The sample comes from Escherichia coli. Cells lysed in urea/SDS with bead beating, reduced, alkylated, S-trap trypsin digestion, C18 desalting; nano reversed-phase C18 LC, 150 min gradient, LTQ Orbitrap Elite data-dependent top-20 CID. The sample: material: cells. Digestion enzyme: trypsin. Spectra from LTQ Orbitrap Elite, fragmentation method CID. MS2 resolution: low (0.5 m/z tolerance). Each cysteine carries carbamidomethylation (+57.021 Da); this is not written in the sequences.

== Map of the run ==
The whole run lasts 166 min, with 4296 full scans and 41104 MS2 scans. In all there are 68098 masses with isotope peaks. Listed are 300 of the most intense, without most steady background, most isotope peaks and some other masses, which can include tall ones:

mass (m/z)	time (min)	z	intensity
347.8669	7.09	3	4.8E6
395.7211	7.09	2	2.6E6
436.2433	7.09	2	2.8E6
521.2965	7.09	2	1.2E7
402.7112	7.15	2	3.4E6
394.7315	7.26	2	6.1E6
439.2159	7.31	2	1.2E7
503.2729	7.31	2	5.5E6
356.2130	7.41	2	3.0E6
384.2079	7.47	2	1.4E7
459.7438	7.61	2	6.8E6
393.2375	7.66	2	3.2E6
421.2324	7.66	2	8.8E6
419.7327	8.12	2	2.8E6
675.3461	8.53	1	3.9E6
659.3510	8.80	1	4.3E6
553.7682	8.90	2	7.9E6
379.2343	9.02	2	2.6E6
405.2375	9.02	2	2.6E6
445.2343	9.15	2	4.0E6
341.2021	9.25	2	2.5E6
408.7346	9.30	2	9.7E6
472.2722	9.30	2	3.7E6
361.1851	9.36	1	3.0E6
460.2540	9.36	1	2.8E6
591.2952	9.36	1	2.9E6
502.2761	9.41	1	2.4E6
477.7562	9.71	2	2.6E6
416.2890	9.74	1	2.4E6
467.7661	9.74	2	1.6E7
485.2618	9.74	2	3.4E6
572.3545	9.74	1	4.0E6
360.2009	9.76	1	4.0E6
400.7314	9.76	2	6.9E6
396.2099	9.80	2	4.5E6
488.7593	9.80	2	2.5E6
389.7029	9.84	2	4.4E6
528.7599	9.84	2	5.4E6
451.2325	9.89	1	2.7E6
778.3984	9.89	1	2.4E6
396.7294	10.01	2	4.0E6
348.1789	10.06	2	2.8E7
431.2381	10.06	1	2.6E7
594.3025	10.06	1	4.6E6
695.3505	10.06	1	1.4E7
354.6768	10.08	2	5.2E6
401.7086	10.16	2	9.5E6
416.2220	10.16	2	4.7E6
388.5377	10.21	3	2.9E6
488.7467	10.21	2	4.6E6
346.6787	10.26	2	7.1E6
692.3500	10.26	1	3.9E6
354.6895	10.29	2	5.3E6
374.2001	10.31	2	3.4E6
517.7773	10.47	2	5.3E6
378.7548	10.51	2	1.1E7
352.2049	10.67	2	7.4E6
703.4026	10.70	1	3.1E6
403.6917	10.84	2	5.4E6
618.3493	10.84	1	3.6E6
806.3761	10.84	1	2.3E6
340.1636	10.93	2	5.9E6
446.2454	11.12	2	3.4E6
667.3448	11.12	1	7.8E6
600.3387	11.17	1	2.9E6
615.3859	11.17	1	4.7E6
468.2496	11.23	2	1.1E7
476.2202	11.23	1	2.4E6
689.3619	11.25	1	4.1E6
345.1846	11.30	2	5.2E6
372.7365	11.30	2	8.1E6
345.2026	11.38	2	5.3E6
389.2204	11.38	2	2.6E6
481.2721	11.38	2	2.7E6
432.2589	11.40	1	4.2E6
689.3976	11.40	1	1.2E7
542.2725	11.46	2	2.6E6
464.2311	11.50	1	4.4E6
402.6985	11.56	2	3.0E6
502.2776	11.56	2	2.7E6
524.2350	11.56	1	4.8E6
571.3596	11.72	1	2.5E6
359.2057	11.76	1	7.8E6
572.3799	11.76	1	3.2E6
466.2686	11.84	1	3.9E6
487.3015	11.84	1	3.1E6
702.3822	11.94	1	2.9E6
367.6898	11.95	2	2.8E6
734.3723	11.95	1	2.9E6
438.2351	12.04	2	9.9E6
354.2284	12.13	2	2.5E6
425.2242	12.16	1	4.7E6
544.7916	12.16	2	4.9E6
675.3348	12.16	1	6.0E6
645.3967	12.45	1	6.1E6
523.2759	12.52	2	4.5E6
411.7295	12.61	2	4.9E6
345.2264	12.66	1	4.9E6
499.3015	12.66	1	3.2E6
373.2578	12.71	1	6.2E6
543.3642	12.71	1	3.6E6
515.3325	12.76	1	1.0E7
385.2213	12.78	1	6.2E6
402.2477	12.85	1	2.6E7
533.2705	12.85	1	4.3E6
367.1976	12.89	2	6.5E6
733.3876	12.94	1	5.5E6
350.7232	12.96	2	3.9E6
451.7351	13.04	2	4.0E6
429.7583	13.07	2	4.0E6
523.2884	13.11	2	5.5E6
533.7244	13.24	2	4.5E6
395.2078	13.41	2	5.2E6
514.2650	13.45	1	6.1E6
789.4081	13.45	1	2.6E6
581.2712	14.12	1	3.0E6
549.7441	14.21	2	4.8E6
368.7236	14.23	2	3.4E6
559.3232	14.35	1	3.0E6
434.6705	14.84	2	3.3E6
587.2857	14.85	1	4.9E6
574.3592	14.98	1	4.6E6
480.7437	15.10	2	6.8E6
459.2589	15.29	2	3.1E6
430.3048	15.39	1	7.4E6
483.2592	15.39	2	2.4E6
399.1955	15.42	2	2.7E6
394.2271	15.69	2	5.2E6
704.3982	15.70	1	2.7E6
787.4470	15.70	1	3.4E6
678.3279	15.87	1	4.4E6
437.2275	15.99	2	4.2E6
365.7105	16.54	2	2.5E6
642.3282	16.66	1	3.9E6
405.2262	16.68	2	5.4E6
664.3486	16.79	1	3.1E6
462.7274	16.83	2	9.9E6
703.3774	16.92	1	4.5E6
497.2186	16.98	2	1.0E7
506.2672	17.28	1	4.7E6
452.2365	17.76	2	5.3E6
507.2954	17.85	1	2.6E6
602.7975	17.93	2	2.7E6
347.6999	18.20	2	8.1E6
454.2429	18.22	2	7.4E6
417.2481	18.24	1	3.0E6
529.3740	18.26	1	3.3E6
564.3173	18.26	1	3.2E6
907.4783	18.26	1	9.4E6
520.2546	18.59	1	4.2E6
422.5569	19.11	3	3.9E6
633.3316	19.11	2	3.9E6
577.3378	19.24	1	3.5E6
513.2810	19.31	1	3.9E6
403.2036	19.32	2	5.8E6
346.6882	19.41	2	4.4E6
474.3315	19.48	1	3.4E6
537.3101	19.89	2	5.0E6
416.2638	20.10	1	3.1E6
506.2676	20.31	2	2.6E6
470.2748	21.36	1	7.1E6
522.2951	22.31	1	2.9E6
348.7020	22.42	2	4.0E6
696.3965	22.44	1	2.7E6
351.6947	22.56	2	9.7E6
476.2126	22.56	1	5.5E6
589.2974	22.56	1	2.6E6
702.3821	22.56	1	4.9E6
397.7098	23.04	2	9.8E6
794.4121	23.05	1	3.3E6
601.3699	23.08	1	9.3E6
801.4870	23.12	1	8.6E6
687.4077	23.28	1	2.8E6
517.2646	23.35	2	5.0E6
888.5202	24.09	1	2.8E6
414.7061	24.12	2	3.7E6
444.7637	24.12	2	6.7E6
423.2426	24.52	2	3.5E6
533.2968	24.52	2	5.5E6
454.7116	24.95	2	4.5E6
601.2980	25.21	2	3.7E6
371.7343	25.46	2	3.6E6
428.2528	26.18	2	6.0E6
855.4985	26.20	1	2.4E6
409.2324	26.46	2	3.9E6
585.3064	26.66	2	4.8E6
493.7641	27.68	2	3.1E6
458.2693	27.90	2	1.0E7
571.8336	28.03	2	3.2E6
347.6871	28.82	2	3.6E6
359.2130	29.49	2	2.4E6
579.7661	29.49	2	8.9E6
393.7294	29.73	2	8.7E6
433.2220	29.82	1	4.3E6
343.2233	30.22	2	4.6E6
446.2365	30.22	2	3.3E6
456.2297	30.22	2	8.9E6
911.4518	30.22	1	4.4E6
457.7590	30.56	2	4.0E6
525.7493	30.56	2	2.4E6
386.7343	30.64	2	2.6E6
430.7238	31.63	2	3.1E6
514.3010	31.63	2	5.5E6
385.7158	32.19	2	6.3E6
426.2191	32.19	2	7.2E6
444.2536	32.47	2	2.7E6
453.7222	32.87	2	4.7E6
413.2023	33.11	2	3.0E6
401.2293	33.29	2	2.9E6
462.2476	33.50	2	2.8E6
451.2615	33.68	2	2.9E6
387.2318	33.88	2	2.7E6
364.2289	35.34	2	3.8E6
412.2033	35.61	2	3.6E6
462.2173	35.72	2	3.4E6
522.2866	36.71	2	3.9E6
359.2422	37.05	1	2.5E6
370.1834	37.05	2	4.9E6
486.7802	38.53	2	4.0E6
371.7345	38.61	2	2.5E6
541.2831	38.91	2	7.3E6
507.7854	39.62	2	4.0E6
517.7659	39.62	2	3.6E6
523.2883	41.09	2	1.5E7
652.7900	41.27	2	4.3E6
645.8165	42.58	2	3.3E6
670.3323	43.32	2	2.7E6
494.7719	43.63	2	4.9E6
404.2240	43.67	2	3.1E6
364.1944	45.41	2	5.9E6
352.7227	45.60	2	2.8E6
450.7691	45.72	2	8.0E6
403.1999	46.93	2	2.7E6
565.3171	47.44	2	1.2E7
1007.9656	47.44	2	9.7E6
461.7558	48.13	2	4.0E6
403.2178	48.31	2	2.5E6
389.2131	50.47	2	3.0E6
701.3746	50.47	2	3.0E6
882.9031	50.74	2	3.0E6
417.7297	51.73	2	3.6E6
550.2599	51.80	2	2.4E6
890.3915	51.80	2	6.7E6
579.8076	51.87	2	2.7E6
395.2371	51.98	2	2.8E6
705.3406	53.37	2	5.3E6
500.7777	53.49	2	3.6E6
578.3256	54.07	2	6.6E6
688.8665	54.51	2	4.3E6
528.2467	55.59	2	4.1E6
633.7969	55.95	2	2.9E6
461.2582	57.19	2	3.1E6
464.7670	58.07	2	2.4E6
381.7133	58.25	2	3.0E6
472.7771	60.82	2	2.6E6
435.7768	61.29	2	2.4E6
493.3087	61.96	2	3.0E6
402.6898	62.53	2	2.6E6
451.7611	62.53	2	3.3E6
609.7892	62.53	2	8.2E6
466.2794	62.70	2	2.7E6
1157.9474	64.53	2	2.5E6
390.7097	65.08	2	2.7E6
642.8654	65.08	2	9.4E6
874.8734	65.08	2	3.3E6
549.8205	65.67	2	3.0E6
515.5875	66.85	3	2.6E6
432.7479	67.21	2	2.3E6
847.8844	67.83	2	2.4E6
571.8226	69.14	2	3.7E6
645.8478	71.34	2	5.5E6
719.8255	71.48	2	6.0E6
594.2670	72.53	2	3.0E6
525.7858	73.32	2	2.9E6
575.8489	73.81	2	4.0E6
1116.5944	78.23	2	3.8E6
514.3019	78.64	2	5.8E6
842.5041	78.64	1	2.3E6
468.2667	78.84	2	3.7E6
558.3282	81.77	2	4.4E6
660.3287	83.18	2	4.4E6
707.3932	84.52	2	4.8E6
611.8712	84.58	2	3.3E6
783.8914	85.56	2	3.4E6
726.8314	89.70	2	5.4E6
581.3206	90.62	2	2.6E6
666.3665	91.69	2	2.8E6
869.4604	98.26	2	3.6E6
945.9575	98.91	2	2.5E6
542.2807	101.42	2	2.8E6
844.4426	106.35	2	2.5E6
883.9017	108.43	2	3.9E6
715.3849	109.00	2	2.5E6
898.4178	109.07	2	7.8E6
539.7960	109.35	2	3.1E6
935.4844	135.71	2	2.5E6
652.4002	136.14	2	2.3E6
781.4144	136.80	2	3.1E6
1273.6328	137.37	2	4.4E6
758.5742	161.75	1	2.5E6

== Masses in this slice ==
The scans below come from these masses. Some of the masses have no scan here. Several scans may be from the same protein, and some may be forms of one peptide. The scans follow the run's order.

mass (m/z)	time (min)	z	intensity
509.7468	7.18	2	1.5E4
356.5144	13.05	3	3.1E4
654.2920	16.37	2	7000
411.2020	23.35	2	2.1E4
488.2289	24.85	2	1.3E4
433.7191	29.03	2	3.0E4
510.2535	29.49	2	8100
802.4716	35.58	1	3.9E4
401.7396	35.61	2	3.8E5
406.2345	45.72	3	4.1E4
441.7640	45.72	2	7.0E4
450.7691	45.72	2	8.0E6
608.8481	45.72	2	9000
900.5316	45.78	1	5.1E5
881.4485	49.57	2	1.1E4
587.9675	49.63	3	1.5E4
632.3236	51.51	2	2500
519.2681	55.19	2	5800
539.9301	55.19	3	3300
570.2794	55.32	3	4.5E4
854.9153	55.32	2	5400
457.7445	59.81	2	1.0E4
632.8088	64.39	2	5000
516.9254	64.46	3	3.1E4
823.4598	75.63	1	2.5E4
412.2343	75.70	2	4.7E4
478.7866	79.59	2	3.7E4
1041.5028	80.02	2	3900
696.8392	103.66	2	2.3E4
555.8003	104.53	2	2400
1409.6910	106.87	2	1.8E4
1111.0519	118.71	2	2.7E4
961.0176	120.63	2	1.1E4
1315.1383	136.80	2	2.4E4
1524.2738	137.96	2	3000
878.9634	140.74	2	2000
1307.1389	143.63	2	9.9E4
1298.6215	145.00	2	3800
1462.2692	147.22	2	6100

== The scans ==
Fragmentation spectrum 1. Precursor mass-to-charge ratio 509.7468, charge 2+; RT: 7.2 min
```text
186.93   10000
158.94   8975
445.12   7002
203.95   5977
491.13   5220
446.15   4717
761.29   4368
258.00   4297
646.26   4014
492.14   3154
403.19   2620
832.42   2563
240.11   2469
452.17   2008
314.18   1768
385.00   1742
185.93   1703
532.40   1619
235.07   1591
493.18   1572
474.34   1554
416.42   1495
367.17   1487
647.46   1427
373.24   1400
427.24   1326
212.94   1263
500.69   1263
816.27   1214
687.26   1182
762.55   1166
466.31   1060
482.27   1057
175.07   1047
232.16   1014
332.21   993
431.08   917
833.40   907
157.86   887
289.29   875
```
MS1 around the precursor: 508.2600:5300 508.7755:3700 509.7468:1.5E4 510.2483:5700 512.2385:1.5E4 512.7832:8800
Assignment: DAADNEAKGK - almost certain, 99%
Source protein: FKBP-type peptidyl-prolyl cis-trans isomerase FkpA (fkpA, P65765)
Annotation: 186.93: b(2) | 158.94: a(2) | 203.95: y(2) | 761.29: y(7) | 258.00: b(3) | 646.26: y(6) | 403.19: y(4) | 832.42: y(8) | 240.11: b(3)-H2O | 452.17: y(9)++ | 314.18: y(3)-H2O | 532.40: y(5) | 647.46: y(6) isotope | 373.24: b(4) | 500.69: parent-H2O++ | 687.26: b(7) | 332.21: y(3) | 833.40: y(8) isotope

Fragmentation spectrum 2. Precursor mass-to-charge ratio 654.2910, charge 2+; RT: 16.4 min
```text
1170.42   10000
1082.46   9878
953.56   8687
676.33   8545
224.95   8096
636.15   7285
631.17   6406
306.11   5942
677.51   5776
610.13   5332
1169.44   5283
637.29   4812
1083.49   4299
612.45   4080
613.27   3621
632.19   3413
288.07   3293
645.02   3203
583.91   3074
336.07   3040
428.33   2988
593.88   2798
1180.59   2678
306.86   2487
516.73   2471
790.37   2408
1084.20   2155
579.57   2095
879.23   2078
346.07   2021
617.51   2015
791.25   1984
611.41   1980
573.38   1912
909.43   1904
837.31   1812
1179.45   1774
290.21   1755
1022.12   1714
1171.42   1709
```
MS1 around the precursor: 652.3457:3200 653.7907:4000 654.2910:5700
Assignment: unidentified

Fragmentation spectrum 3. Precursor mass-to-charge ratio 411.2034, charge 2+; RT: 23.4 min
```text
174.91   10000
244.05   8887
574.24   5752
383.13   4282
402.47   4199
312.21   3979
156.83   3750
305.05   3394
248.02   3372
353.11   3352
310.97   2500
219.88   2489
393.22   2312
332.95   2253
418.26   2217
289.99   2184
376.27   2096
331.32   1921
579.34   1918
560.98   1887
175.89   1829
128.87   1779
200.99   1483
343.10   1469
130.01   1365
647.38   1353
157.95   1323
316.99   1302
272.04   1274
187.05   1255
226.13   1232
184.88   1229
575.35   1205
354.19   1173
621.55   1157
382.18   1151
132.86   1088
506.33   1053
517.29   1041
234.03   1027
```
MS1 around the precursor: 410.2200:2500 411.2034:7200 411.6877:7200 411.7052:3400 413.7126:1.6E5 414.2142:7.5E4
Assignment: CSGVKDR - almost certain, 99%
Source protein: Small ribosomal subunit protein uS12 (rpsL, P0A7S5)
Annotation: 174.91: y(1) | 574.24: y(5) | 402.47: parent-H2O++ | 305.05: b(3) | 248.02: b(2) | 219.88: a(2) | 418.26: y(3) | 289.99: y(2) | 331.32: y(6)++ | 647.38: b(6) | 272.04: y(2)-H2O | 575.35: y(5) isotope | 132.86: a(1) | 517.29: y(4)

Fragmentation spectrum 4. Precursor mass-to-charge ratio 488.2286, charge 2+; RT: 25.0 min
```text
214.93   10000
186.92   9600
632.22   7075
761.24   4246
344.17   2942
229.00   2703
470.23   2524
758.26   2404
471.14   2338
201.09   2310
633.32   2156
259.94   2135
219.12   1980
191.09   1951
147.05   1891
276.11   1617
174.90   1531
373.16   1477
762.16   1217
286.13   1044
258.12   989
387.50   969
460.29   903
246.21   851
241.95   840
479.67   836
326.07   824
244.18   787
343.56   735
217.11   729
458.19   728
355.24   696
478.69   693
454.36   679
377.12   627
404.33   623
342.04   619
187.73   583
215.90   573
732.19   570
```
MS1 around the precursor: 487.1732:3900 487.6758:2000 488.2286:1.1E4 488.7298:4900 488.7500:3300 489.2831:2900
Assignment: DVEPMQEK - almost certain, 99%
Source protein: Lipopolysaccharide 1,2-glucosyltransferase (waaJ, P27129)
Annotation: 214.93: b(2) | 186.92: a(2) | 632.22: y(5) | 761.24: y(6) | 344.17: b(3) | 633.32: y(5) isotope | 147.05: y(1) | 276.11: y(2) | 762.16: y(6) isotope | 258.12: y(2)-H2O | 326.07: b(3)-H2O | 404.33: y(3)

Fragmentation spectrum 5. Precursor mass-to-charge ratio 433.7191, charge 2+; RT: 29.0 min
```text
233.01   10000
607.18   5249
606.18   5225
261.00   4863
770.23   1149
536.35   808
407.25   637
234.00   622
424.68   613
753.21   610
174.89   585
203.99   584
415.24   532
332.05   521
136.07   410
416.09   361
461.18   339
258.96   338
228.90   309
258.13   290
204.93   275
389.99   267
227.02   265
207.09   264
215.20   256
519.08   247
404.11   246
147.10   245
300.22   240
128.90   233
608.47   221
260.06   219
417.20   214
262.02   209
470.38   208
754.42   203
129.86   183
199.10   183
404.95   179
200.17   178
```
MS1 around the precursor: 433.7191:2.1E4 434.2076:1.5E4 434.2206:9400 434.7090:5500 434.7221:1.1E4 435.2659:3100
Assignment: IFSDAEGK - almost certain, 99%
Source protein: D-aminoacyl-tRNA deacylase (dtd, P0A6M6)
Annotation: 233.01: a(2) | 606.18: y(6) | 261.00: b(2) | 424.68: parent-H2O++ | 753.21: y(7) | 203.99: y(2) | 519.08: y(5) | 404.11: y(4) | 147.10: y(1) | 128.90: y(1)-H2O

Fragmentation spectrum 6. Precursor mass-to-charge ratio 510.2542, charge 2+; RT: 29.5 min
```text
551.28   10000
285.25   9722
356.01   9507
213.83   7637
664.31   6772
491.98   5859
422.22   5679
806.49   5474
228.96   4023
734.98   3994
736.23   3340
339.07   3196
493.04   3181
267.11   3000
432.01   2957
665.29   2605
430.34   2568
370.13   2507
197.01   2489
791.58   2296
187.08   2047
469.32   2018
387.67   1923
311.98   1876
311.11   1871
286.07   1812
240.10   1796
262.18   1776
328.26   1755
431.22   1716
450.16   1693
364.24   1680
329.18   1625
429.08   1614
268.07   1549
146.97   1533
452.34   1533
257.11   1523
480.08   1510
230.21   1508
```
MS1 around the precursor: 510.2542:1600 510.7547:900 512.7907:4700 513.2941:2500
Assignment: VNAALESCR - almost certain, 99%
Source protein: Probable phosphoglycerate mutase GpmB (gpmB, P0A7A3)
Annotation: 551.28: y(4) | 285.25: b(3) | 356.01: b(4) | 664.31: y(5) | 422.22: y(3) | 806.49: y(7) | 665.29: y(5) isotope | 197.01: b(2)-NH3 | 469.32: b(5) | 257.11: a(3)

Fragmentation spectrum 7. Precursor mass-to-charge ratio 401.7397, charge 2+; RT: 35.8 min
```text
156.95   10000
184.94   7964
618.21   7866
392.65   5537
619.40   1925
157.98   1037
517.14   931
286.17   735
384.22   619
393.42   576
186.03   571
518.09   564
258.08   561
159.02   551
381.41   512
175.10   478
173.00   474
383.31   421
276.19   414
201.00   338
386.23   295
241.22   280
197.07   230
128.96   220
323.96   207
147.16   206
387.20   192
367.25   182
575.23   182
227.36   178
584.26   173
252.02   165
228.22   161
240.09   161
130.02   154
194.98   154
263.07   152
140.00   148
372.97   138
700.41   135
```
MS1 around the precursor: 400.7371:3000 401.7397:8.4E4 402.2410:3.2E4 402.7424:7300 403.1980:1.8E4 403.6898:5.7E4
Assignment: ALTLQEK - highly likely, 95%
Source protein: Outer membrane protein TolC (tolC, P02930)
Annotation: 156.95: a(2) | 184.94: b(2) | 618.21: y(5) | 392.65: parent-H2O++ | 619.40: y(5) isotope | 517.14: y(4) | 286.17: b(3) | 276.19: y(2) | 386.23: y(3)-H2O | 128.96: y(1)-H2O | 147.16: y(1)

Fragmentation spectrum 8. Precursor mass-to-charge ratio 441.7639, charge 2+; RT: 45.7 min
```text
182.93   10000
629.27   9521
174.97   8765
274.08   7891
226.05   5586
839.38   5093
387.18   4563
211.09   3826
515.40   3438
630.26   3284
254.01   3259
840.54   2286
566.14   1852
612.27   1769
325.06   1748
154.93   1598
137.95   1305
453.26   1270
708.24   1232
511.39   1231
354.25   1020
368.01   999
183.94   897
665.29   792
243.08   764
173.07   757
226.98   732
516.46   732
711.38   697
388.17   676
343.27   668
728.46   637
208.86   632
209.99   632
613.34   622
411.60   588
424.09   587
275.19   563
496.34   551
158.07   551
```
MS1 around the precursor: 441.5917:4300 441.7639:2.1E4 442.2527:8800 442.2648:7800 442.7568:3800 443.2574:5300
Assignment: AT(-h2o)VNQLVR - highly likely, 90%
Source protein: Small ribosomal subunit protein uS12 (rpsL, P0A7S5)
Annotation: 629.27: y(5) | 174.97: y(1) | 274.08: y(2) | 226.05: a(3) | 387.18: y(3) | 515.40: y(4) | 630.26: y(5) isotope | 254.01: b(3) | 612.27: y(5)-NH3 | 154.93: b(2) | 137.95: b(2)-NH3 | 708.24: b(7) | 368.01: b(4) | 516.46: y(4) isotope | 711.38: y(6)-NH3 | 388.17: y(3) isotope | 728.46: y(6) | 613.34: y(5)-NH3 isotope | 158.07: y(1)-NH3

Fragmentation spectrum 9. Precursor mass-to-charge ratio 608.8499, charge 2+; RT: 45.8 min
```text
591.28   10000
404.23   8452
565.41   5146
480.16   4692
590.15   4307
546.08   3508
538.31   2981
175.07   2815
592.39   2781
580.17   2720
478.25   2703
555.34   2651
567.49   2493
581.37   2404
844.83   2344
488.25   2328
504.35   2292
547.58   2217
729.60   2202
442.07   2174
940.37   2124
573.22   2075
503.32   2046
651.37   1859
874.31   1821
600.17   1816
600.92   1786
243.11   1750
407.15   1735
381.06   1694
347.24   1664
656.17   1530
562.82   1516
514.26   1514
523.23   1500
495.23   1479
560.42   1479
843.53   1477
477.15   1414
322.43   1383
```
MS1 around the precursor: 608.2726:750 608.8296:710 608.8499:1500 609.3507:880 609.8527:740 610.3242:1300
Assignment: MNQNLLVTKR - almost certain, 99%
Source protein: Ribonucleoside-diphosphate reductase 1 subunit alpha (nrdA, P00452)
Annotation: 404.23: y(3) | 175.07: y(1) | 488.25: b(4) | 729.60: y(6) | 503.32: y(4) | 843.53: y(7)

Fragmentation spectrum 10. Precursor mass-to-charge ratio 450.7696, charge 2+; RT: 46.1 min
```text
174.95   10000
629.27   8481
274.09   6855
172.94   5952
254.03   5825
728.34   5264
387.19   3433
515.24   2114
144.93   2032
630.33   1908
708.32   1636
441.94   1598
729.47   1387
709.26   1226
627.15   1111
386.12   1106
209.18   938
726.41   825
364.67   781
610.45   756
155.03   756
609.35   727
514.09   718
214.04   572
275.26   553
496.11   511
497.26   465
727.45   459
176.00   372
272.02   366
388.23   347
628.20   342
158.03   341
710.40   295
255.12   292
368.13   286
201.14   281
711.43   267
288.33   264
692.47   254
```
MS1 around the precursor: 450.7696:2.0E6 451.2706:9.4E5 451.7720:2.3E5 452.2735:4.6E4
Compared with scan 8, this peptide measures about 18.01 Da heavier. Recurring here: scan 8's y(1), y(2), y(3), y(4), y(5) and y(6). Shifted by that mass: that scan's b(2) to 172.94, b(3) to 272.02, b(4) to 386.12, b(7) to 726.41.
Assignment: ATVNQLVR - almost certain, 99%
Source protein: Small ribosomal subunit protein uS12 (rpsL, P0A7S5)
Annotation: 174.95: y(1) | 629.27: y(5) | 274.09: y(2) | 172.94: b(2) | 254.03: b(3)-H2O | 728.34: y(6) | 387.19: y(3) | 515.24: y(4) | 144.93: a(2) | 630.33: y(5) isotope | 708.32: b(7)-H2O | 441.94: parent-H2O++ | 729.47: y(6) isotope | 627.15: b(6) | 386.12: b(4) | 726.41: b(7) | 364.67: y(6)++ | 155.03: b(2)-H2O | 609.35: b(6)-H2O | 514.09: b(5) | 496.11: b(5)-H2O | 727.45: b(7) isotope | 272.02: b(3) | 388.23: y(3) isotope | 628.20: b(6) isotope | 158.03: y(1)-NH3 | 368.13: b(4)-H2O

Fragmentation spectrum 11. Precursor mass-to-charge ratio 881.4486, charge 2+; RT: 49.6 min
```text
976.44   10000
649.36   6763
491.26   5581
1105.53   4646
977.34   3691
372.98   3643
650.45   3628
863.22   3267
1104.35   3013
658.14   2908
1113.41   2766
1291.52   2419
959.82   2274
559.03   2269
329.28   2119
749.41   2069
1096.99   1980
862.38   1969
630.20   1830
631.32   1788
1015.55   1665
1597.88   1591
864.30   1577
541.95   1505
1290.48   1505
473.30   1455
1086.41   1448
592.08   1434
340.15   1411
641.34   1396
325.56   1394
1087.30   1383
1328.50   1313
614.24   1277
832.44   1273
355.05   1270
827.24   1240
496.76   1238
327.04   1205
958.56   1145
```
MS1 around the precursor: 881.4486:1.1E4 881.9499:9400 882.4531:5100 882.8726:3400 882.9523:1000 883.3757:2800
Assignment: VNEEWKNNVGTGSTVK - almost certain, 99%
Source protein: Phosphate-binding protein PstS (pstS, P0AG82)
Annotation: 976.44: y(10) | 649.36: y(7) | 491.26: y(5) | 977.34: y(10) isotope | 650.45: y(7) isotope | 1104.35: y(11) | 658.14: b(5) | 1113.41: b(9) | 862.38: y(9) | 630.20: a(5) | 1290.48: y(12) | 473.30: y(5)-H2O | 1086.41: y(11)-H2O | 592.08: y(6) | 641.34: b(5)-NH3 | 1328.50: b(12)

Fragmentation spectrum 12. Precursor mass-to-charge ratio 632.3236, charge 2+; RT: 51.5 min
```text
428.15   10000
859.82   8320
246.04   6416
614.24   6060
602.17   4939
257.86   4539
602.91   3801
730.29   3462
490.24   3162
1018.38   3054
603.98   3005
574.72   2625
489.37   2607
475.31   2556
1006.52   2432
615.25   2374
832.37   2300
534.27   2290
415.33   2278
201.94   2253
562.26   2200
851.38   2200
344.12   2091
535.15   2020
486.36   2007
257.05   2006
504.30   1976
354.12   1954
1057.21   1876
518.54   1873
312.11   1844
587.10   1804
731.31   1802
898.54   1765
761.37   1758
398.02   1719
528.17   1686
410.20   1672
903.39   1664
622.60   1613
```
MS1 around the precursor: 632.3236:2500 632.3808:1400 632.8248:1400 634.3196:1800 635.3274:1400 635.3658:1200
Assignment: DAAFEKINEAR - almost certain, 99%
Source protein: Outer membrane protein TolC (tolC, P02930)
Annotation: 246.04: y(2) | 602.17: y(5) | 257.86: b(3) | 730.29: y(6) | 1018.38: b(9) | 574.72: y(10)++ | 489.37: y(4) | 1006.52: y(8) | 534.27: b(5) | 731.31: y(6) isotope

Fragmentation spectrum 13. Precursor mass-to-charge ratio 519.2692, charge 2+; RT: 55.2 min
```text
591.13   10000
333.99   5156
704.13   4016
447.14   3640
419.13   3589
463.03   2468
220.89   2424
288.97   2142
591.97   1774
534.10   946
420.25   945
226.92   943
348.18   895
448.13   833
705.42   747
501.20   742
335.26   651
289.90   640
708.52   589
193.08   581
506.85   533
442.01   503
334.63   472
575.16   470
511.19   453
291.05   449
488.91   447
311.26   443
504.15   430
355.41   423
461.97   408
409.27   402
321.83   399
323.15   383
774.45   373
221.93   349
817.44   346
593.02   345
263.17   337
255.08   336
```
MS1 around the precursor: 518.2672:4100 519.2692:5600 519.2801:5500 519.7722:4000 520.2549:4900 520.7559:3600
Assignment: not identified

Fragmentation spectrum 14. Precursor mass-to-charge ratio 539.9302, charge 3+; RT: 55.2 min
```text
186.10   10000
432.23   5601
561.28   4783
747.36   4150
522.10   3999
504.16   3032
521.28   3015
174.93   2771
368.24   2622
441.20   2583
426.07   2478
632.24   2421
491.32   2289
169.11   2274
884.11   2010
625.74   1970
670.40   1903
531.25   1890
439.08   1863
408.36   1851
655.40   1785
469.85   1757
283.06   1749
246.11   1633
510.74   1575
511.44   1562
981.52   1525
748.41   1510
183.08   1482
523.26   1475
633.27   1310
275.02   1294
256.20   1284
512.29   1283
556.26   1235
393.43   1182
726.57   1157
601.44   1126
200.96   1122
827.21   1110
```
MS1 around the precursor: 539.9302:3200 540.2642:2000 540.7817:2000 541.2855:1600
Assignment: (pyro)-QAGKPYDKDAEWAR - almost certain, 99%
Source protein: Anhydro-N-acetylmuramic acid kinase (anmK, P77570)
Annotation: 432.23: y(3) | 561.28: y(4) | 747.36: y(6) | 368.24: b(4) | 632.24: y(5) | 625.74: y(10)++ | 246.11: y(2) | 748.41: y(6) isotope | 183.08: b(2) | 633.27: y(5) isotope

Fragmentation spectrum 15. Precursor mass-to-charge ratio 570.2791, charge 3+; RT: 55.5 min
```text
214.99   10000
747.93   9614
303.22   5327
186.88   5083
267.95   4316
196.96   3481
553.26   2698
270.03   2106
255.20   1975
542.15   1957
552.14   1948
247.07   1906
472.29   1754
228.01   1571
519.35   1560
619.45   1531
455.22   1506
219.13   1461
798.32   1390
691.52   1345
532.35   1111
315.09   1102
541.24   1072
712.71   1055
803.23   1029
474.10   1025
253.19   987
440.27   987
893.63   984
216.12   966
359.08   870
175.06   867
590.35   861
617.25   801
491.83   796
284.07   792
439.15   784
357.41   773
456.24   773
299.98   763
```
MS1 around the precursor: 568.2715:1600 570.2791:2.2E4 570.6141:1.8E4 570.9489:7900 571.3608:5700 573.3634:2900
Assignment: LTAADYEDNVAQDKR - almost certain, 99%
Source protein: 2-methylcitrate dehydratase (prpD, Q8X693)
Annotation: 214.99: b(2) | 747.93: y(13)++ | 303.22: y(2) | 472.29: b(5) | 619.45: y(10)++ | 798.32: y(14)++ | 712.71: y(12)++ | 440.27: b(8)++ | 359.08: y(9)+++ or y(6)++ | 175.06: y(1) | 617.25: y(5) | 357.41: b(4)

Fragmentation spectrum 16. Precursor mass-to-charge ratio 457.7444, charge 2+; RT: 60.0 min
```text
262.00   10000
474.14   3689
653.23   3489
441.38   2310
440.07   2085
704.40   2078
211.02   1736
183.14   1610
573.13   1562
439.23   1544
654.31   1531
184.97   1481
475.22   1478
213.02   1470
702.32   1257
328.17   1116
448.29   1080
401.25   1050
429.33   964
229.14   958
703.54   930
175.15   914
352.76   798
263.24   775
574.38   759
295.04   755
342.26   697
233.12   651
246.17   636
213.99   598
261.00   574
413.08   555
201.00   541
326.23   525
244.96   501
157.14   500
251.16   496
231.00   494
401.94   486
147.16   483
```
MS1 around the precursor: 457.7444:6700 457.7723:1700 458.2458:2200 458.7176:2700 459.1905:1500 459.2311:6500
Assignment: IPMVPDSR - almost certain, 99%
Source protein: tRNA (cytidine(34)-2'-O)-methyltransferase (trmL, P0AGJ7)
Annotation: 262.00: y(2) | 474.14: y(4) | 653.23: b(6) | 441.38: b(4) | 704.40: y(6) | 211.02: b(2) | 183.14: a(2) | 573.13: y(5) | 654.31: b(6) isotope | 475.22: y(4) isotope | 401.25: y(7)++ | 175.15: y(1) | 352.76: y(6)++ | 342.26: b(3) | 413.08: a(4) | 244.96: y(2)-NH3 | 157.14: y(1)-H2O

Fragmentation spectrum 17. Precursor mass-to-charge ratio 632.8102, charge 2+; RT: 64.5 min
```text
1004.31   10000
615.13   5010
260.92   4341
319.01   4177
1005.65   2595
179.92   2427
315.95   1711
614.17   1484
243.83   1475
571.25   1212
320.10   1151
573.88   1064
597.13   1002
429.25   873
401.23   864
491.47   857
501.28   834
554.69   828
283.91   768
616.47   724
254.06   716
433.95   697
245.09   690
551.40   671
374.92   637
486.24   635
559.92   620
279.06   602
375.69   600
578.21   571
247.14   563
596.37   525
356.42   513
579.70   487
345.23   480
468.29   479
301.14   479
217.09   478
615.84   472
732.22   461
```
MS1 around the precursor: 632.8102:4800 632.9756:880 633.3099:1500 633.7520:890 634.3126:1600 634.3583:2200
Assignment: LM(ox)PSELSGGMAR - highly likely, 90%
Source protein: Intermembrane phospholipid transport system ATP-binding protein MlaF (mlaF, P63388)
Annotation: 1004.31: y(10) | 260.92: b(2) | 573.88: b(5) | 433.95: y(4) | 578.21: y(6)

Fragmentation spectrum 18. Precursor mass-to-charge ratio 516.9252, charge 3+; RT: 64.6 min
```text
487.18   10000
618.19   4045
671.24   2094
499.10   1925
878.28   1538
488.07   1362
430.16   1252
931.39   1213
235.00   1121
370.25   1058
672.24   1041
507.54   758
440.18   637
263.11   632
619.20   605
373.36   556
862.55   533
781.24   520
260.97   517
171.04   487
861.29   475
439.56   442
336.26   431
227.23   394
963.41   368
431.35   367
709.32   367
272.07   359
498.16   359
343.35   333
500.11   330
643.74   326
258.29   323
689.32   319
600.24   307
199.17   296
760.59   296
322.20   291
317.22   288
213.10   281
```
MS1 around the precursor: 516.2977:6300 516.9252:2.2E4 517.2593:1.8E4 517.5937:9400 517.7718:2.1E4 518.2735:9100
Assignment: VYSHIAPYMGGPEK - almost certain, 99%
Source protein: Guanosine-inosine kinase (gsk, P0AEW8)
Annotation: 487.18: y(5) or b(4) | 618.19: y(6) | 671.24: b(6) | 878.28: y(8) | 430.16: y(4) | 931.39: b(8) | 235.00: a(2) or b(4)-H2O++ | 672.24: b(6) isotope | 263.11: b(2) | 619.20: y(6) isotope | 781.24: y(7) | 861.29: y(8)-NH3 | 439.56: y(8)++ | 336.26: b(6)++ | 431.35: y(4) isotope | 643.74: y(12)++ | 322.20: a(3)

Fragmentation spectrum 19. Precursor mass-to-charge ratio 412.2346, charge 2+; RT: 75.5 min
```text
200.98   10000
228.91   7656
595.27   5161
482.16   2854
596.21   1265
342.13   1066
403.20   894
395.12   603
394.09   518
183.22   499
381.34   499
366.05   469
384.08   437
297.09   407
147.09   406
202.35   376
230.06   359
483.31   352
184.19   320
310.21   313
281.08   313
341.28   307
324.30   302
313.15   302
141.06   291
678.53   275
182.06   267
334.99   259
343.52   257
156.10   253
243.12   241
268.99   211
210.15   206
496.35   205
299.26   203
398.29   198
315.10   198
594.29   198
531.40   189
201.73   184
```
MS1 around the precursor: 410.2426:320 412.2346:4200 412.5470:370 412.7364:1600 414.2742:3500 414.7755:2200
Assignment: DLLTAYK - almost certain, 99%
Source protein: Ribonucleoside-diphosphate reductase 1 subunit alpha (nrdA, P00452)
Annotation: 200.98: a(2) | 228.91: b(2) | 595.27: y(5) | 482.16: y(4) | 596.21: y(5) isotope | 342.13: b(3) | 403.20: parent-H2O++ | 147.09: y(1) | 483.31: y(4) isotope | 310.21: y(2)

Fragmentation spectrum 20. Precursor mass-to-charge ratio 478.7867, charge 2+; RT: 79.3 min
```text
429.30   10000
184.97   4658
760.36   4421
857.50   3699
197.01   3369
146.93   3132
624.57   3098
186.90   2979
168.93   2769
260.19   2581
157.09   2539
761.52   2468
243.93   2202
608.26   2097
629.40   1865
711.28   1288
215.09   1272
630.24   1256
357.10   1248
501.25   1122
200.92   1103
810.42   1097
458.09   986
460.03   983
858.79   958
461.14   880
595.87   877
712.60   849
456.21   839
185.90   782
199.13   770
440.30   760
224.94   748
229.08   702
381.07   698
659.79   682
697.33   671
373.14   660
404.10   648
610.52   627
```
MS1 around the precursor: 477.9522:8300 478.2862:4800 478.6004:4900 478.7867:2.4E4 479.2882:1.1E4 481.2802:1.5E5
Assignment: VPMQQLLK - almost certain, 99%
Source protein: Ribonucleoside-diphosphate reductase 1 subunit alpha (nrdA, P00452)
Annotation: 429.30: y(7)++ | 760.36: y(6) | 857.50: y(7) | 197.01: b(2) | 146.93: y(1) | 260.19: y(2) | 761.52: y(6) isotope | 629.40: y(5) | 501.25: y(4) | 810.42: b(7) | 456.21: b(4) | 697.33: b(6) | 373.14: y(3)

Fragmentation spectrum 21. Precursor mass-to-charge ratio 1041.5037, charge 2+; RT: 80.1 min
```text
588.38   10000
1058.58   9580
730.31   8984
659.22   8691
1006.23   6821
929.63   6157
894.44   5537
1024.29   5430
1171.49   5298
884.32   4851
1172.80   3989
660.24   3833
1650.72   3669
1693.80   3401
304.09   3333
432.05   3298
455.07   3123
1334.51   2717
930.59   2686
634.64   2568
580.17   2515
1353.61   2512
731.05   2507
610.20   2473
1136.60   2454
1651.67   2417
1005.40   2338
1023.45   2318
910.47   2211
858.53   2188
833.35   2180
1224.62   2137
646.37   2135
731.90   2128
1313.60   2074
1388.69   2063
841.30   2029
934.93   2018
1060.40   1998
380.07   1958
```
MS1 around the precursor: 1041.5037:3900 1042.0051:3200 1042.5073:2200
Assignment: AATAGN(-nh3)GNEAAIEAQAAGVEQR - less likely, 35% or AATAGNGN(-nh3)EAAIEAQAAGVEQR - less likely, 35%
The peaks do not settle the modification site.
Source protein: Fumarate reductase flavoprotein subunit (frdA, P00363), if the peptide is right
Annotation (best match): 588.38: y(5) | 1058.58: y(10) | 730.31: y(7) | 659.22: y(6) | 1006.23: y(21)++ | 929.63: y(9) | 1024.29: b(12) | 1171.49: y(11) | 884.32: y(18)++ | 660.24: y(6) isotope | 1650.72: b(19) | 432.05: y(3) | 1334.51: b(15)-H2O | 930.59: y(9) isotope | 1136.60: b(13)-NH3 | 1651.67: b(19) isotope | 858.53: y(8) | 1224.62: b(14) or y(12)-H2O | 1313.60: y(13) | 841.30: y(8)-NH3

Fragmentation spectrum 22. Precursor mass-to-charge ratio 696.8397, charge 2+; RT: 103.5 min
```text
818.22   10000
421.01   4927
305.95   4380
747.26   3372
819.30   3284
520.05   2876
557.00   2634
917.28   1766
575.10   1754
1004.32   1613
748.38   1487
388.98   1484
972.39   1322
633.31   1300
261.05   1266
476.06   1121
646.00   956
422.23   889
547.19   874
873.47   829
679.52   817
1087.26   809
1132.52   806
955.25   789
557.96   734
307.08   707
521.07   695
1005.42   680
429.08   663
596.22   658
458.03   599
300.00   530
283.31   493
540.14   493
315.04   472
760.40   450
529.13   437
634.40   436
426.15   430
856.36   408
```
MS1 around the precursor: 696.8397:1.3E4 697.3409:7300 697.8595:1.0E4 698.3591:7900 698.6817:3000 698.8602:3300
Assignment: MEQSVANLVDMR - almost certain, 99%
Source protein: Intermembrane phospholipid transport system ATP-binding protein MlaF (mlaF, P63388)
Annotation: 818.22: y(7) | 421.01: y(3) | 305.95: y(2) | 747.26: y(6) | 819.30: y(7) isotope | 520.05: y(4) | 557.00: b(5)-H2O | 917.28: y(8) | 575.10: b(5) | 1004.32: y(9) | 748.38: y(6) isotope | 388.98: b(3) | 972.39: b(9) | 633.31: y(5) | 261.05: b(2) | 476.06: b(4) | 646.00: b(6) | 547.19: a(5) | 1087.26: b(10) | 1132.52: y(10) | 955.25: b(9)-NH3 | 521.07: y(4) isotope | 1005.42: y(9) isotope | 458.03: b(4)-H2O | 634.40: y(5) isotope | 856.36: b(8)-NH3

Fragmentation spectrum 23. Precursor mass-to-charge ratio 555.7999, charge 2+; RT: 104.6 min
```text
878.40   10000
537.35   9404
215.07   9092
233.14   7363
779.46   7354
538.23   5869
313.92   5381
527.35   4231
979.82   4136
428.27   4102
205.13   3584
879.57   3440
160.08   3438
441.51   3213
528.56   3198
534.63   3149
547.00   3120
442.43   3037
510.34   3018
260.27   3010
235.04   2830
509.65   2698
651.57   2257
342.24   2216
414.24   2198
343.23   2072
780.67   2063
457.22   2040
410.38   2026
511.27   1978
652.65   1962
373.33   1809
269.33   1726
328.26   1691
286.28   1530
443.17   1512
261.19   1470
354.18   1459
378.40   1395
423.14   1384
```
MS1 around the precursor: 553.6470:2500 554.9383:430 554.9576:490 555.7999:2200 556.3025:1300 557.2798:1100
Assignment: MTVQDYLLK - almost certain, 99%
Source protein: OriC-binding nucleoid-associated protein (cnu, P64469)
Annotation: 878.40: y(7) | 215.07: b(2)-H2O | 233.14: b(2) | 779.46: y(6) | 979.82: y(8) | 205.13: a(2) | 879.57: y(7) isotope | 547.00: parent-H2O++ | 260.27: y(2) | 651.57: y(5) | 373.33: y(3) | 443.17: b(4)-NH3

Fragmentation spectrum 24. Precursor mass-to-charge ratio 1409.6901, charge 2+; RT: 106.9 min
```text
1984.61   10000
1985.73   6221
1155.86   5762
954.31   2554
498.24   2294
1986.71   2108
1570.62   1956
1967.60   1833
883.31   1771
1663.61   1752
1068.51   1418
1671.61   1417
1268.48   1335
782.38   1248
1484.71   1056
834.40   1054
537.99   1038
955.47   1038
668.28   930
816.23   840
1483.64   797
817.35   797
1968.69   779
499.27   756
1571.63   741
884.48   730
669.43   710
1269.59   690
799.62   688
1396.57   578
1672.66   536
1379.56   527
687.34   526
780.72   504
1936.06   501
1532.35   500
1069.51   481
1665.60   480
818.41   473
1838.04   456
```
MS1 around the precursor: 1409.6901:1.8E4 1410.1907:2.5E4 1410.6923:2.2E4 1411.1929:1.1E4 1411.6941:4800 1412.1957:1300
Assignment: NSTLSALM(ox)PSETSSQISNATNGIEPPR - almost certain, 99%
Source protein: Ribonucleoside-diphosphate reductase 1 subunit alpha (nrdA, P00452)
Annotation: 1984.61: y(19) | 1985.73: y(19) isotope | 1155.86: y(11) | 954.31: y(9) | 498.24: y(4) | 1570.62: y(15) | 883.31: y(8) | 1663.61: b(16) | 1068.51: y(10) | 1671.61: y(16) | 1268.48: y(12) | 782.38: y(7) | 834.40: b(8) | 955.47: y(9) isotope | 668.28: y(6) | 816.23: b(8)-H2O | 1483.64: y(14) | 499.27: y(4) isotope | 1571.63: y(15) isotope | 884.48: y(8) isotope | 1269.59: y(12) isotope | 1396.57: y(13) | 1672.66: y(16) isotope | 1379.56: y(13)-NH3 | 687.34: b(7) | 1069.51: y(10) isotope

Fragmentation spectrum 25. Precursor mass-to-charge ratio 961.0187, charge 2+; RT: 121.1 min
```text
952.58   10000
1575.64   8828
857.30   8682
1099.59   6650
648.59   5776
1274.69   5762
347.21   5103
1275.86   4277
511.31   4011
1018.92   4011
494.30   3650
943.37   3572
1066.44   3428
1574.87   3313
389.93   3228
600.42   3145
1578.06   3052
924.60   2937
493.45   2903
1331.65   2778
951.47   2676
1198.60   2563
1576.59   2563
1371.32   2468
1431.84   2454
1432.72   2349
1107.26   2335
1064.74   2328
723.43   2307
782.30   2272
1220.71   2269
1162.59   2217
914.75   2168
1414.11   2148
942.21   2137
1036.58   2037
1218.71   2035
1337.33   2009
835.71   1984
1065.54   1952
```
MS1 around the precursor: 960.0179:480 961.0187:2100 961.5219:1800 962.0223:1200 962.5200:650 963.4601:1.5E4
Assignment: (pyro)-QGADRIVVELPGIQDTAR - highly likely, 90%
Source protein: Protein translocase subunit SecD (secD, P0AG91)
Annotation: 857.30: y(8) | 1099.59: y(10) | 347.21: y(3) | 511.31: b(5) | 1574.87: b(15) | 1331.65: b(13) | 951.47: b(9) | 1198.60: y(11) | 1064.74: b(10) | 723.43: b(7) | 1036.58: a(10) | 1218.71: b(12) | 1065.54: b(10) isotope

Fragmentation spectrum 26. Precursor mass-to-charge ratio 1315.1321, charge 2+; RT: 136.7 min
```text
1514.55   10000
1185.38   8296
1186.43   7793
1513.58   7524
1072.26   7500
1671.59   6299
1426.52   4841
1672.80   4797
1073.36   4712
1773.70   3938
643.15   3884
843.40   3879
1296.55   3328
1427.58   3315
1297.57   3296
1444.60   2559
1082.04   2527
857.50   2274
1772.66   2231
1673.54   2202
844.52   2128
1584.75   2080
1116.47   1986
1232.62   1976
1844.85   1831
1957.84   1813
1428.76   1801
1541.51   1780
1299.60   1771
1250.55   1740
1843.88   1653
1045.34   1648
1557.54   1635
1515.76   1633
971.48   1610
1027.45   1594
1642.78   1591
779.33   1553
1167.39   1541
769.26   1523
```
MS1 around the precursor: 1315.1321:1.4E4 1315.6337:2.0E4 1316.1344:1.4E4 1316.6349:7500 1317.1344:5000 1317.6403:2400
Assignment: DANGINSNATSASLQLTQSIFDM(ox)SK - almost certain, 99%
Source protein: Outer membrane protein TolC (tolC, P02930)
Annotation: 1185.38: y(10) | 1186.43: y(10) isotope | 1513.58: y(13) | 1072.26: y(9) | 1671.59: y(15) | 1426.52: y(12) | 1073.36: y(9) isotope | 643.15: y(5) | 843.40: y(7) | 1427.58: y(12) isotope | 1444.60: b(15) | 857.50: b(9) | 1772.66: y(16) | 844.52: y(7) isotope | 1584.75: y(14) | 1116.47: b(12) | 1844.85: y(17) isotope | 1957.84: y(18) | 1299.60: b(14)-NH3 | 1843.88: y(17) | 1045.34: b(11) | 1557.54: b(16) | 971.48: y(8) | 1027.45: b(11)-H2O | 1167.39: y(10)-H2O | 769.26: b(8)-NH3

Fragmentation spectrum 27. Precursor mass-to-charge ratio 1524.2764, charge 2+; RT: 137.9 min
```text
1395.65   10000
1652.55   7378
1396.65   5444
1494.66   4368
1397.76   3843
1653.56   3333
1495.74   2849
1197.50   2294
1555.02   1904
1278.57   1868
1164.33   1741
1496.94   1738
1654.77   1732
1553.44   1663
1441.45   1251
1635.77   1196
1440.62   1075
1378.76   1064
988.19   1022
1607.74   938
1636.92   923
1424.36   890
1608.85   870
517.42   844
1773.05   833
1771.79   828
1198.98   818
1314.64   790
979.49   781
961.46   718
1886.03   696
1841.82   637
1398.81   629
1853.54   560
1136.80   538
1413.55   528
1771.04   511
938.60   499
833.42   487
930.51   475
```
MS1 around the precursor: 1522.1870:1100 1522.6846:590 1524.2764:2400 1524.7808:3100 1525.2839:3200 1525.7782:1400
Assignment: (pyro)-QHQSADNSQGQLYIVPTPIGNLADITQR - highly likely, 90%
Source protein: Ribosomal RNA small subunit methyltransferase I (rsmI, P67088)
Annotation: 1395.65: y(13) | 1652.55: b(15) | 1396.65: y(13) isotope | 1494.66: y(14) | 1653.56: b(15) isotope | 1495.74: y(14) isotope | 1197.50: y(11) | 1164.33: b(11) | 1553.44: b(14) | 1440.62: b(13) | 1607.74: y(15) | 1608.85: y(15) isotope | 930.51: y(8)

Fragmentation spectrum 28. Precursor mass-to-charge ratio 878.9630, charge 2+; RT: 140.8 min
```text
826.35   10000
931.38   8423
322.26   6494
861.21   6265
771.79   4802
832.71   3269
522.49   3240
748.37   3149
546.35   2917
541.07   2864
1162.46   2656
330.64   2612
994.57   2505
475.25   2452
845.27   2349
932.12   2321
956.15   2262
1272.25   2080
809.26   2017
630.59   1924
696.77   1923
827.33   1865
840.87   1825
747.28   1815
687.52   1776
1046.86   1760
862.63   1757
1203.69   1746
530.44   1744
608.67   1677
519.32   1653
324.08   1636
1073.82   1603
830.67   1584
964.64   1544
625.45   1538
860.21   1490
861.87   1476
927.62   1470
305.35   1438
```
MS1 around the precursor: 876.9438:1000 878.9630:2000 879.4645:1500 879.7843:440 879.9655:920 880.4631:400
Assignment: TMLELLETPPAGEVVTG - about even, 60%
Source protein: Putative cation/proton antiporter YbaL (ybaL, P39830), if the peptide is right
Annotation: 826.35: y(9) | 931.38: b(8) | 475.25: b(4) | 827.33: y(9) isotope | 927.62: y(10)

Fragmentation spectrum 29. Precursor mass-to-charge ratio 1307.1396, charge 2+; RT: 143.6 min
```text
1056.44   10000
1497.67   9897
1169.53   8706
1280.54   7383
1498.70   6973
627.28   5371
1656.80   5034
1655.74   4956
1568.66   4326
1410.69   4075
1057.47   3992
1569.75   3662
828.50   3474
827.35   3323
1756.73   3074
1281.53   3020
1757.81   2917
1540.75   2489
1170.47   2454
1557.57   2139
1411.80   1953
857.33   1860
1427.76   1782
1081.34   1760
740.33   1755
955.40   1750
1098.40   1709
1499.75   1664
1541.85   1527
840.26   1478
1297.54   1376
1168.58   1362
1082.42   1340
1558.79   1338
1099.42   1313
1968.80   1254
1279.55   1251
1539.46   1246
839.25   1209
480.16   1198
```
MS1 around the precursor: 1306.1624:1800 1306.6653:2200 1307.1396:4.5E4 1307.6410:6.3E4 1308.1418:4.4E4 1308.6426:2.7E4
Relative to scan 26, this peptide measures about 15.99 Da lighter. The peaks in common include scan 26's b(9) and b(16). Shifted by that mass: that scan's y(5) to 627.28, y(7) to 827.35, y(8) to 955.40, y(9) to 1056.44, y(10) to 1169.53.
Assignment: DANGINSNATSASLQLTQSIFDMSK - almost certain, 99%
Source protein: Outer membrane protein TolC (tolC, P02930)
Annotation: 1056.44: y(9) | 1497.67: y(13) | 1169.53: y(10) | 1280.54: y(11)-NH3 | 1498.70: y(13) isotope | 627.28: y(5) | 1656.80: y(15) isotope | 1655.74: y(15) | 1568.66: y(14) | 1410.69: y(12) | 1057.47: y(9) isotope | 1569.75: y(14) isotope | 828.50: y(15)++ | 827.35: y(7) | 1756.73: y(16) | 1281.53: y(11)-NH3 isotope | 1757.81: y(16) isotope | 1540.75: b(16)-NH3 | 1170.47: y(10) isotope | 1557.57: b(16) | 1411.80: y(12) isotope | 857.33: b(9) | 740.33: y(6) | 955.40: y(8) | 1098.40: b(12)-H2O | 1541.85: b(16)-NH3 isotope | 840.26: b(9)-NH3 | 1297.54: y(11) | 1968.80: b(20)-H2O | 1279.55: y(11)-H2O | 839.25: b(9)-H2O | 480.16: y(4)

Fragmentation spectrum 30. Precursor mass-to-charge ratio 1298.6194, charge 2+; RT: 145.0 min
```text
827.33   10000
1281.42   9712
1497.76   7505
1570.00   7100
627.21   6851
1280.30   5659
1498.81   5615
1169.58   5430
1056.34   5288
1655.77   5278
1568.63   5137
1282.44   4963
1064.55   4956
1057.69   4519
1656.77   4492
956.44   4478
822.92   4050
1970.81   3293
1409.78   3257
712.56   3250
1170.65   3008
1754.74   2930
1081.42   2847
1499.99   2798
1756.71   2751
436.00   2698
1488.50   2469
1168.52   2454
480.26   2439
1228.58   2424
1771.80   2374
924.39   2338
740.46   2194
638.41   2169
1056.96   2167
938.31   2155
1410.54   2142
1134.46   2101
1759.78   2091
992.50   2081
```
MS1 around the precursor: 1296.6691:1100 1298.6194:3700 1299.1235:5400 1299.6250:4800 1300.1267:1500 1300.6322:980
Assignment: DAN(-nh3)GINSNATSASLQLTQSIFDMSK - less likely, 20% or DANGIN(-nh3)SNATSASLQLTQSIFDMSK - less likely, 10% or DANGINSN(-nh3)ATSASLQLTQSIFDMSK - less likely, 5%
The peaks do not settle the modification site.
Source protein: Outer membrane protein TolC (tolC, P02930), if the peptide is right
Annotation (best match): 827.33: y(7) | 1281.42: b(14)-H2O | 1497.76: y(13) | 627.21: y(5) | 1498.81: y(13) isotope | 1169.58: y(10) | 1056.34: y(9) | 1655.77: y(15) | 1568.63: y(14) | 1282.44: b(14)-H2O isotope | 1656.77: y(15) isotope | 1170.65: y(10) isotope | 1081.42: b(12)-H2O | 1756.71: y(16) | 436.00: b(5)-H2O | 1168.52: b(13)-H2O | 480.26: y(4) | 924.39: b(10)-NH3 | 740.46: y(6) or y(13)-H2O++ | 638.41: b(7)-NH3 | 938.31: y(8)-NH3

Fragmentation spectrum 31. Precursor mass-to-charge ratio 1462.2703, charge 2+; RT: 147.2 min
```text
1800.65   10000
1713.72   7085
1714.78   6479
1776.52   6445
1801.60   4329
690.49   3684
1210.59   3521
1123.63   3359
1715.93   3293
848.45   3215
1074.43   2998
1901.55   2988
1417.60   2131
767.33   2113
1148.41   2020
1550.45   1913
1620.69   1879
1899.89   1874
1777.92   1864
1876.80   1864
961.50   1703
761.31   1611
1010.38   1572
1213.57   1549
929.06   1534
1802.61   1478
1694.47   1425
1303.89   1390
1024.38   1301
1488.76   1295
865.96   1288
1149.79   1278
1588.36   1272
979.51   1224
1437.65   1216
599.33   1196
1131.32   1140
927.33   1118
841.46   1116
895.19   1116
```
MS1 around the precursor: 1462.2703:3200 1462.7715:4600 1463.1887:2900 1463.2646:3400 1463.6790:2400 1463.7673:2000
Assignment: IIDALSPQGEVSPQANNDLLSAGMELLK - highly likely, 90%
Source protein: Uncharacterized protein YidB (yidB, P09996)
Annotation: 1800.65: y(17) | 1713.72: y(16) | 1714.78: y(16) isotope | 1801.60: y(17) isotope | 690.49: y(6) | 1210.59: b(12) | 1123.63: b(11) | 848.45: y(8) | 1074.43: y(10) | 1417.60: y(13) | 1620.69: b(16) | 1899.89: y(18) | 961.50: y(9) | 761.31: y(7) | 1303.89: y(12) | 1024.38: b(10) | 1488.76: y(14) | 895.19: b(9)

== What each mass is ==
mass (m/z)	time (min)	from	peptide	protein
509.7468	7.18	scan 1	DAADNEAKGK	fkpA
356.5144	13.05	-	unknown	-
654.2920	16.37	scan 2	unknown	-
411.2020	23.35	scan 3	CSGVKDR	rpsL
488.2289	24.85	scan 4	DVEPMQEK	waaJ
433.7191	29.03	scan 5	IFSDAEGK	dtd
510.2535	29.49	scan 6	VNAALESCR	gpmB
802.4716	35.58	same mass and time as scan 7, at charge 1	ALTLQEK	tolC
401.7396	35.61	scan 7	ALTLQEK	tolC
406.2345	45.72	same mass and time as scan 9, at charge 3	MNQNLLVTKR	nrdA
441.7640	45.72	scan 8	AT(-h2o)VNQLVR	rpsL
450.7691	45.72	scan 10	ATVNQLVR	rpsL
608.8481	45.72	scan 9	MNQNLLVTKR	nrdA
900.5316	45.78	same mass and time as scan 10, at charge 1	ATVNQLVR	rpsL
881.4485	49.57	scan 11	VNEEWKNNVGTGSTVK	pstS
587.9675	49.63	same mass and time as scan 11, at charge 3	VNEEWKNNVGTGSTVK	pstS
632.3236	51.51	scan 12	DAAFEKINEAR	tolC
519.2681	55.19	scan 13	unknown	-
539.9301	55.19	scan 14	(pyro)-QAGKPYDKDAEWAR	anmK
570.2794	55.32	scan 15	LTAADYEDNVAQDKR	prpD
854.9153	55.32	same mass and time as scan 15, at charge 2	LTAADYEDNVAQDKR	prpD
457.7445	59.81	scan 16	IPMVPDSR	trmL
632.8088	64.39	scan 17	LM(ox)PSELSGGMAR	mlaF
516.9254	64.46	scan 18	VYSHIAPYMGGPEK	gsk
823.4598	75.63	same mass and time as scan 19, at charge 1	DLLTAYK	nrdA
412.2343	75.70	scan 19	DLLTAYK	nrdA
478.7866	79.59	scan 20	VPMQQLLK	nrdA
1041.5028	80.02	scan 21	AATAGN(-nh3)GNEAAIEAQAAGVEQR (only a guess)	frdA, if the peptide is right
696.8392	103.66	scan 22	MEQSVANLVDMR	mlaF
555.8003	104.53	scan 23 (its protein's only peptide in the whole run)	MTVQDYLLK	cnu (rests on one peptide)
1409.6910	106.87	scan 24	NSTLSALM(ox)PSETSSQISNATNGIEPPR	nrdA
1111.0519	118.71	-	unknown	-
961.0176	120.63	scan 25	(pyro)-QGADRIVVELPGIQDTAR	secD
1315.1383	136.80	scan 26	DANGINSNATSASLQLTQSIFDM(ox)SK	tolC
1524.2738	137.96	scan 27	(pyro)-QHQSADNSQGQLYIVPTPIGNLADITQR	rsmI
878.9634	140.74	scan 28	TMLELLETPPAGEVVTG (uncertain)	ybaL, if the peptide is right
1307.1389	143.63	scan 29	DANGINSNATSASLQLTQSIFDMSK	tolC
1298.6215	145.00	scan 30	DAN(-nh3)GINSNATSASLQLTQSIFDMSK (only a guess)	tolC, if the peptide is right
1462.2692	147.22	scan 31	IIDALSPQGEVSPQANNDLLSAGMELLK	yidB

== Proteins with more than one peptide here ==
- Scans 3, 8 and 10: 2 peptides of Small ribosomal subunit protein uS12 (rpsL, P0A7S5). These scans cover residues 2-9 and 104-110 of its 124 residues.
- Scans 7, 12, 26 and 29: 3 peptides of Outer membrane protein TolC (tolC, P02930). These scans cover residues 47-57, 78-102 and 105-111 of its 493 residues. Scan 30 may belong here too.
- Scans 9, 19, 20 and 24: 4 peptides of Ribonucleoside-diphosphate reductase 1 subunit alpha (nrdA, P00452). These scans cover residues 1-10, 613-639 and 709-723 of its 761 residues.
- Scans 17 and 22: 2 peptides of Intermembrane phospholipid transport system ATP-binding protein MlaF (mlaF, P63388). These scans cover residues 1-12 and 140-151 of its 269 residues.